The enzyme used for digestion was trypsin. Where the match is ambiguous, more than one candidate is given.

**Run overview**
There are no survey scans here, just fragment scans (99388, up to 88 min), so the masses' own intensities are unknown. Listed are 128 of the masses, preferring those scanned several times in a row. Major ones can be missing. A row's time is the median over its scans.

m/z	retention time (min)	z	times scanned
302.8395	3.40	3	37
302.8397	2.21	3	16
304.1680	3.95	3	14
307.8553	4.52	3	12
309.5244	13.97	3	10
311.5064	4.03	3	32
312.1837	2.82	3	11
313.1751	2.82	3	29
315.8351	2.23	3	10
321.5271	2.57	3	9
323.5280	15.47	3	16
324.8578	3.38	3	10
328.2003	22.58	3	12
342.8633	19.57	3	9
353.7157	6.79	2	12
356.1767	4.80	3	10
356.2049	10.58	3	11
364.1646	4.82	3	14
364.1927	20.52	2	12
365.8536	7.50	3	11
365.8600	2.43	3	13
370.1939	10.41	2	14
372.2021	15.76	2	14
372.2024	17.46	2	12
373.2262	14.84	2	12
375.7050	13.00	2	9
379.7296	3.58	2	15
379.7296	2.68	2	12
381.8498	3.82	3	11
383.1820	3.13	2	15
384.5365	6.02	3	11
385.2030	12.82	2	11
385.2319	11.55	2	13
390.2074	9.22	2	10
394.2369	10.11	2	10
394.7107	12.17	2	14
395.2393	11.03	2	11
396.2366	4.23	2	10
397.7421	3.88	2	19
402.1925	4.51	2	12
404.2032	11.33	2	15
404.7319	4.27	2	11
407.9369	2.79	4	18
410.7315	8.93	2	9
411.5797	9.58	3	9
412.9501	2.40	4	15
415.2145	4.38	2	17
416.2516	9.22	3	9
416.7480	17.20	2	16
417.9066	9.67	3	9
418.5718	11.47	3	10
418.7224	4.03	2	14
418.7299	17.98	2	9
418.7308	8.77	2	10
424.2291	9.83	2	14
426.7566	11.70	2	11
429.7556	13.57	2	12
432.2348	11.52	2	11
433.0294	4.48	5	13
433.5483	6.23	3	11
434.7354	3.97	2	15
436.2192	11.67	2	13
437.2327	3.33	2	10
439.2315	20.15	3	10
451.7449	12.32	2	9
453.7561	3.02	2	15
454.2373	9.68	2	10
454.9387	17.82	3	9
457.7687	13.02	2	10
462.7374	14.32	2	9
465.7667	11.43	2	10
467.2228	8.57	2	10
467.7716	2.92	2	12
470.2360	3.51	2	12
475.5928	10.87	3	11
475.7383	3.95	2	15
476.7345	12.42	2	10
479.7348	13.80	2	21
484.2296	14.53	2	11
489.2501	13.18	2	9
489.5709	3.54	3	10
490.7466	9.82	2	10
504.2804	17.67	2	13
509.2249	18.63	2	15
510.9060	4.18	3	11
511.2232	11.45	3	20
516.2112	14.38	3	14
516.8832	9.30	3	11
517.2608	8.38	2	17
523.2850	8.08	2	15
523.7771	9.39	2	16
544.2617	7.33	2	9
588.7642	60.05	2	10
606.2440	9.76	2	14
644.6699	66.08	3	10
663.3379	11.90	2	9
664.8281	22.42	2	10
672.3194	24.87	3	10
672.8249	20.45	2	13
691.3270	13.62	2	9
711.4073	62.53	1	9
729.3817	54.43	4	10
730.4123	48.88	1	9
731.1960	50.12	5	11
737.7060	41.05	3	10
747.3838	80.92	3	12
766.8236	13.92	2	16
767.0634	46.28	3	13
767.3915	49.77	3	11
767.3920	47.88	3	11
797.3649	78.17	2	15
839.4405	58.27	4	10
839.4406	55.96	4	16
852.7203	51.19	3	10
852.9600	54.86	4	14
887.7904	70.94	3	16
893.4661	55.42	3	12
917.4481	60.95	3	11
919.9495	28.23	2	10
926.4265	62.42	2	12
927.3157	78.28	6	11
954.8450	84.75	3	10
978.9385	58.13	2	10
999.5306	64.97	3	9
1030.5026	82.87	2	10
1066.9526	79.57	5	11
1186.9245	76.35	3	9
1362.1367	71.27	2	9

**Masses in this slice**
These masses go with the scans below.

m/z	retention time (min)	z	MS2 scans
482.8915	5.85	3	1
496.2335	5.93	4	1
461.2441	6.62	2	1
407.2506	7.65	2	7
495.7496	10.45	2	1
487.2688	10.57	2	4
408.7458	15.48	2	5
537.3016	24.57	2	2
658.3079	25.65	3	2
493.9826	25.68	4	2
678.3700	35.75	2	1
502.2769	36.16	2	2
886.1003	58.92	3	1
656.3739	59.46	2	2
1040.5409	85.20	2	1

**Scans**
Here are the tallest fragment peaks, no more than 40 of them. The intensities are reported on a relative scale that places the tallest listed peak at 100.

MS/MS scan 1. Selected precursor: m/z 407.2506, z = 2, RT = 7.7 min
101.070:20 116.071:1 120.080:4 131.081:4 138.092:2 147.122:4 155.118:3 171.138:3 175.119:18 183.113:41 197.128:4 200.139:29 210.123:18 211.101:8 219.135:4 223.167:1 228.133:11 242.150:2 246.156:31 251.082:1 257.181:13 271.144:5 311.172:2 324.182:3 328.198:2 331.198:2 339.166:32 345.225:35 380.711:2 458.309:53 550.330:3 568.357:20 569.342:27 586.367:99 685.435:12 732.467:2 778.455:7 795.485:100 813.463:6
Assigned peaks: 586.367 y5, 458.309 y4, 345.225 y3, 339.166 b3-NH3, 246.156 y2, 200.139 a2, 569.342 y5-NH3, 101.070 a1, 175.119 y1, 210.123 b2-H2O, 685.435 y6, 228.133 b2, 550.330 b5-H2O, 328.198 a3, 242.150 internal QL
Leading candidate: QVQLVAR [0.99]

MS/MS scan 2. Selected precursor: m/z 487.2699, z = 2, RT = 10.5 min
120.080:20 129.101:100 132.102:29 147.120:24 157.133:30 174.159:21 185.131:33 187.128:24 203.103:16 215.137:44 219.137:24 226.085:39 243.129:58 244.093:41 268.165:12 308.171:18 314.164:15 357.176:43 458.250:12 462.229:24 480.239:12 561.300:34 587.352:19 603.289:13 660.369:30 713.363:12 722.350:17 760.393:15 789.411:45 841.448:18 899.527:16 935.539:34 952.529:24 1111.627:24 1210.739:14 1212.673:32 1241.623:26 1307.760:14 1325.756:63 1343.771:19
Assigned peaks: 789.411 y7, 561.300 y5, 185.131 b2, 157.133 a2, 660.369 y6, 462.229 y4
Leading candidate: ALEVVASER [0.98]

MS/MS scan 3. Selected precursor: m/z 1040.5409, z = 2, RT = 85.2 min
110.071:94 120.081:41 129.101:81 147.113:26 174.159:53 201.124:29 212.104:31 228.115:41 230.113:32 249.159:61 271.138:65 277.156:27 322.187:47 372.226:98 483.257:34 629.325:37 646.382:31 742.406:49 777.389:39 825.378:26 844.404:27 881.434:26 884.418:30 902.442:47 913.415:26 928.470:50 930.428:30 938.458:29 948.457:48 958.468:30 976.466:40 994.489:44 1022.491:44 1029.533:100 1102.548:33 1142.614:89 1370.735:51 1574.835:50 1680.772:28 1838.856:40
Assigned peaks: 1029.533 y8, 372.226 y3, 1142.614 y9, 129.101 y1-H2O, 249.159 a2, 1370.735 y11, 1574.835 y13, 742.406 y6, 120.081 imm F, 629.325 y5, 483.257 y4-NH3, 938.458 b8, 277.156 b2, 147.113 y1, 825.378 b7
Leading candidate: LYTQGFDILTWLEQPQK [0.99]

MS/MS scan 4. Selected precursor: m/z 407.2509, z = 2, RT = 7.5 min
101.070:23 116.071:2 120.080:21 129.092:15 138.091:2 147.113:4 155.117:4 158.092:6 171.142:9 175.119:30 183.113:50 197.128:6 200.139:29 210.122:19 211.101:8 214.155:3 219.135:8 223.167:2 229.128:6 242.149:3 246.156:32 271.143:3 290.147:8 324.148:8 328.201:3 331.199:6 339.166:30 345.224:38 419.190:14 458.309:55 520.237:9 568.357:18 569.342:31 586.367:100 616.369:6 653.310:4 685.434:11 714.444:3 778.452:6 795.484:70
The same precursor as scan 1 and at about the same time. Recurring here: that scan's y1, y2, y3, y4, y5 and y6.
Assigned peaks: 586.367 y5, 458.309 y4, 345.224 y3, 246.156 y2, 569.342 y5-NH3, 175.119 y1, 339.166 b3-NH3, 200.139 a2, 101.070 a1, 210.122 b2-H2O, 685.434 y6, 158.092 y1-NH3, 229.128 y2-NH3, 214.155 internal QL-CO, 328.201 a3, 242.149 internal QL
Leading candidate: QVQLVAR [0.99]

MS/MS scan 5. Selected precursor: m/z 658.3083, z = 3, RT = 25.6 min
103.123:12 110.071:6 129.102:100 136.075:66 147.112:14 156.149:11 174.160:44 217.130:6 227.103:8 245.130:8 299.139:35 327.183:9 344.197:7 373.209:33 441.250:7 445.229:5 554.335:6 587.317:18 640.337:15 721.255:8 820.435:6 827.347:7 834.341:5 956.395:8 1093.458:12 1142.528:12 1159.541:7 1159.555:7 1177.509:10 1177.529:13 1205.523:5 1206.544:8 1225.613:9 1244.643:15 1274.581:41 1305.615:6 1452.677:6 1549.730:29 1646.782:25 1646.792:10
Assigned peaks: 129.102 y1-H2O, 136.075 imm Y, 299.139 a2, 373.209 y3, 1549.730 y13, 1646.782 y14, 147.112 y1, 1093.458 y9, 1206.544 y10, 956.395 y8, 344.197 internal PFV, 827.347 y7, 441.250 internal PPFV, 110.071 imm H, 554.335 internal PPFVL, 1305.615 y11, 1452.677 y12
Leading candidate: YYPPFVLHESHDDPEK [0.99]

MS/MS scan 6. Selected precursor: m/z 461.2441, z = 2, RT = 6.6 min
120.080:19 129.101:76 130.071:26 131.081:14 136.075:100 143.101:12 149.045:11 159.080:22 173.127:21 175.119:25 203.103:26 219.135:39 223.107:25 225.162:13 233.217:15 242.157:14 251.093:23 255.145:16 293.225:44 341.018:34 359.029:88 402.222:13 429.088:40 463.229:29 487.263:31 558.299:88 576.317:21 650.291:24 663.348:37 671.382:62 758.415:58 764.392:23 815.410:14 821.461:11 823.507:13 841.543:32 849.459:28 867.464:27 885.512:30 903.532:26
Assigned peaks: 136.075 imm Y, 558.299 y5, 671.382 y6, 758.415 y7, 487.263 y4, 223.107 a2, 175.119 y1, 255.145 y2-NH3
Leading candidate: YSIASQPR [0.99]

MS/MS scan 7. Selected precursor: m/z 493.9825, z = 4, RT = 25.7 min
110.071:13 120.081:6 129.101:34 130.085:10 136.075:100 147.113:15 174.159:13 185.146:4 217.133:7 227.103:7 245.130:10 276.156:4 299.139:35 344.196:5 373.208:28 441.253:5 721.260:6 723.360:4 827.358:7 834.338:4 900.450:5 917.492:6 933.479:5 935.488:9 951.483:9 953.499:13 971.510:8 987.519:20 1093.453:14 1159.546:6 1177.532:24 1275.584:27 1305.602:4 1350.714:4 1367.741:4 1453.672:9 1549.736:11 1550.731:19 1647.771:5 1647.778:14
The same neutral mass as scan 5, in a different charge state and at about the same time. Shared peaks include that scan's y1, y3, y7, y9, y11 and y13.
Assigned peaks: 136.075 imm Y, 299.139 a2, 129.101 y1-H2O, 373.208 y3, 1550.731 y13 isotope, 147.113 y1, 1093.453 y9, 110.071 imm H, 1549.736 y13, 130.085 y1-NH3, 245.130 internal PF, 227.103 internal PE, 217.133 internal PF-CO, 827.358 y7, 120.081 imm F, 344.196 internal PFV, 441.253 internal PPFV, 1305.602 y11, 276.156 y2
Leading candidate: YYPPFVLHESHDDPEK [0.90]

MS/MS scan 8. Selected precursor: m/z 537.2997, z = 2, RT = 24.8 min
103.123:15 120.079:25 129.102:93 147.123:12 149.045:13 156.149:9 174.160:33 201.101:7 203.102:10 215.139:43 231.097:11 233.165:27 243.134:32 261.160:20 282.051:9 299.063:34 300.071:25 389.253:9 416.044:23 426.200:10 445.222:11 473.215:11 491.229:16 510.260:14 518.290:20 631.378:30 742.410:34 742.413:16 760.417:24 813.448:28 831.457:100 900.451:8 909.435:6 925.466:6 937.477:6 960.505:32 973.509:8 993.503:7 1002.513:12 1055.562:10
Assigned peaks: 831.457 y7, 215.139 a2, 742.410 y6-H2O, 960.505 y8, 243.134 b2, 631.378 y5, 813.448 y7-H2O, 760.417 y6, 518.290 y4, 231.097 internal ET, 203.102 internal ET-CO, 389.253 y3
Leading candidate: LEAELETIR [0.90]

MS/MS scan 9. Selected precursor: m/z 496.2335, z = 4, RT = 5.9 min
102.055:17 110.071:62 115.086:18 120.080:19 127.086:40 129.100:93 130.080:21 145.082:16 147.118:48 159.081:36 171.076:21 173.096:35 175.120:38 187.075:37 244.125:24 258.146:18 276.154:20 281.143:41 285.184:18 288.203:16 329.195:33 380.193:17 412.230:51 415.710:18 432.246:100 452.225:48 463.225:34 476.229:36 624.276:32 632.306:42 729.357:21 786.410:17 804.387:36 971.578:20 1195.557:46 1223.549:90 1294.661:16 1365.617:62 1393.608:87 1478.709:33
Assigned peaks: no assignments
Leading candidate: not identified

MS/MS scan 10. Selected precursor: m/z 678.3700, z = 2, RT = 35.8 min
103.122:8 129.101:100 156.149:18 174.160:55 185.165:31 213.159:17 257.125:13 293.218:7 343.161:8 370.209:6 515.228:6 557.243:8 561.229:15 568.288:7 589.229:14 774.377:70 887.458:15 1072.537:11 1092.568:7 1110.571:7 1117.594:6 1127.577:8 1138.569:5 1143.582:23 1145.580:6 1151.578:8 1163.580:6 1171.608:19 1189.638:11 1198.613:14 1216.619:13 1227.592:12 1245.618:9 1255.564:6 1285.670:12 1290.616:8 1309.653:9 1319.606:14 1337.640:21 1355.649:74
Assigned peaks: 129.101 y1-H2O, 774.377 y7, 185.165 a2, 1143.582 y11, 213.159 b2, 887.458 y8, 257.125 internal AGQ, 1072.537 y10, 370.209 internal AGQI
Leading candidate: LVAGQIPTGWDAK [0.90]

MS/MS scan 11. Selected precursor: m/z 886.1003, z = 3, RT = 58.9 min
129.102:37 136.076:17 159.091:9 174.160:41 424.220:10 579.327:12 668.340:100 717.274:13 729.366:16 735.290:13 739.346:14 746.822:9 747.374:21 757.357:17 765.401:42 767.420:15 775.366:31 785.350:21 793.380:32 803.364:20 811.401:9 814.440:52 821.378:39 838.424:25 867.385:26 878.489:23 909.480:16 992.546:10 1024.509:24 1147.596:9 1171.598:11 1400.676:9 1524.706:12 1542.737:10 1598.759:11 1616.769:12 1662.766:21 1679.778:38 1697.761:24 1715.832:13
Assigned peaks: 668.340 y6, 765.401 b7, 129.102 y1-H2O, 1024.509 y10, 878.489 b8, 136.076 imm Y, 909.480 y9, 767.420 y7, 579.327 b6, 1171.598 y11, 992.546 b9, 424.220 y4, 159.091 imm W, 1400.676 y13
Leading candidate: LHAGTVWINTYNDFDAAVPFGGYK [0.90]

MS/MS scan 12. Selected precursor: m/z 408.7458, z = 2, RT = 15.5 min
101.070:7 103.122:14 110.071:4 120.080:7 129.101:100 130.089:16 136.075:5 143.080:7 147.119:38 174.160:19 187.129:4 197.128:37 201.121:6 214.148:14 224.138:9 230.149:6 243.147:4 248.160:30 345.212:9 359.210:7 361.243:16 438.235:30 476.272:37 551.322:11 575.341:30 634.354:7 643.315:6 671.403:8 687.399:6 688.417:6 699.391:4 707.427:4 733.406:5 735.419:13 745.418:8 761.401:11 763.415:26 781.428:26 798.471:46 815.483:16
Assigned peaks: 129.101 y1-H2O, 476.272 y4, 438.235 b4-H2O, 575.341 y5, 248.160 y2, 361.243 y3, 551.322 b5-H2O, 224.138 b2-H2O, 671.403 y6-NH3, 101.070 a1, 230.149 y2-H2O, 688.417 y6
Leading candidate: QLVDITK [0.99]

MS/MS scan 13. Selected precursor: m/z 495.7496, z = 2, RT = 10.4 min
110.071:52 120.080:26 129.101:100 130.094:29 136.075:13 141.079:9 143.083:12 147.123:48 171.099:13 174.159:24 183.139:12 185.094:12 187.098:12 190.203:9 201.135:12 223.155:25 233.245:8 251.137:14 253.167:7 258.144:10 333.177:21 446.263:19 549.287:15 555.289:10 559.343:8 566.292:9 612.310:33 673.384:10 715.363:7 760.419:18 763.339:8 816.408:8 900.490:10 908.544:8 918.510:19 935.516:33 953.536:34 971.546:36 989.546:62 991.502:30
Assigned peaks: 129.101 y1-H2O, 333.177 y3, 446.263 y4, 760.419 y7, 673.384 y6, 258.144 y2-H2O, 559.343 y5
Leading candidate: DNSNLLGEK via the M+1 peak [0.90]

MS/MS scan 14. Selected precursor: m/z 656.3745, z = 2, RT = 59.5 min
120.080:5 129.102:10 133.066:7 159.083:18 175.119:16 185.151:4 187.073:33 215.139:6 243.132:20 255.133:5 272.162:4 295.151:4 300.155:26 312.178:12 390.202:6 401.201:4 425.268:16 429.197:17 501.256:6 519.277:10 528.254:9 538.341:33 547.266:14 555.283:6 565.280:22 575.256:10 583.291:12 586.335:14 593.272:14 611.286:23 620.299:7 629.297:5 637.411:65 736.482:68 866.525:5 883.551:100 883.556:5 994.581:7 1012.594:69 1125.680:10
Assigned peaks: 883.551 y7, 1012.594 y8, 736.482 y6, 637.411 y5, 187.073 b2, 538.341 y4, 300.155 b3, 243.132 internal LE, 429.197 b4, 175.119 y1, 312.178 y2, 1125.680 y9, 994.581 y8-H2O, 390.202 internal LEF, 215.139 internal LE-CO, 120.080 imm F, 866.525 y7-NH3, 295.151 y2-NH3, 272.162 a3, 401.201 a4
Leading candidate: DALEFVVLLHR [0.99]

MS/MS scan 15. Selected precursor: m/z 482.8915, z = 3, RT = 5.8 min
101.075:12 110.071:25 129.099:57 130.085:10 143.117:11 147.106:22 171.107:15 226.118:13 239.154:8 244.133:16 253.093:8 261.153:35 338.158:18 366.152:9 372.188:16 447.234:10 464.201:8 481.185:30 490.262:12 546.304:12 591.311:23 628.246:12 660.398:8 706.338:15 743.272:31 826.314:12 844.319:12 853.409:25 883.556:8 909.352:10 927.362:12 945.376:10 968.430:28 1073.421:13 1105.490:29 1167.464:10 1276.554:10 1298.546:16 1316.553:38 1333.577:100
Assigned peaks: 1333.577 y12, 1316.553 y12-NH3, 261.153 y2, 1105.490 y9, 968.430 y8, 110.071 imm H, 853.409 y7, 591.311 y5, 372.188 y3-NH3, 706.338 y6, 490.262 y4, 143.117 a2, 1276.554 y11, 130.085 y1-NH3, 366.152 internal GGNH, 253.093 internal HD
Leading candidate: LGGNHDFDTTQNK [0.99]

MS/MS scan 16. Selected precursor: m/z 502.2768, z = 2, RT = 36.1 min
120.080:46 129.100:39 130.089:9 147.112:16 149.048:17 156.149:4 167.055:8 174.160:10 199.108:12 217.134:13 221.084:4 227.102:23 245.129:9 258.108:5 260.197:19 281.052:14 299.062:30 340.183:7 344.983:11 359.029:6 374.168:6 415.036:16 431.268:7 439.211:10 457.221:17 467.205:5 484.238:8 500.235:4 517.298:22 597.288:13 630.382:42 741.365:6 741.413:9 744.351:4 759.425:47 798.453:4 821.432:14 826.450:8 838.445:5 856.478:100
Assigned peaks: 856.478 y8, 759.425 y7, 120.080 imm F, 630.382 y6, 227.102 internal PE, 517.298 y5, 260.197 y2, 147.112 y1, 597.288 internal PELGAE, 217.134 a2, 199.108 internal PE-CO, 130.089 y1-NH3, 741.413 y7-H2O, 245.129 b2, 374.168 b3, 258.108 internal GAE, 744.351 b7
Leading candidate: FPELGAEIK [0.99]

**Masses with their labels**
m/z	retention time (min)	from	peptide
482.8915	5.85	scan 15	LGGNHDFDTTQNK
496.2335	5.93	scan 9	not assigned
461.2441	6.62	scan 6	YSIASQPR
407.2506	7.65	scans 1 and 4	QVQLVAR
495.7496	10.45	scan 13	DNSNLLGEK via the M+1 peak
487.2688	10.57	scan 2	ALEVVASER
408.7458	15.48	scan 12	QLVDITK
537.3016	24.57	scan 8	LEAELETIR
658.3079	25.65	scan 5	YYPPFVLHESHDDPEK
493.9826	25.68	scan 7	YYPPFVLHESHDDPEK
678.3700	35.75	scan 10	LVAGQIPTGWDAK
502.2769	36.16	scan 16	FPELGAEIK
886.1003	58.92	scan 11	LHAGTVWINTYNDFDAAVPFGGYK
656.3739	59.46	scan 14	DALEFVVLLHR
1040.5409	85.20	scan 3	LYTQGFDILTWLEQPQK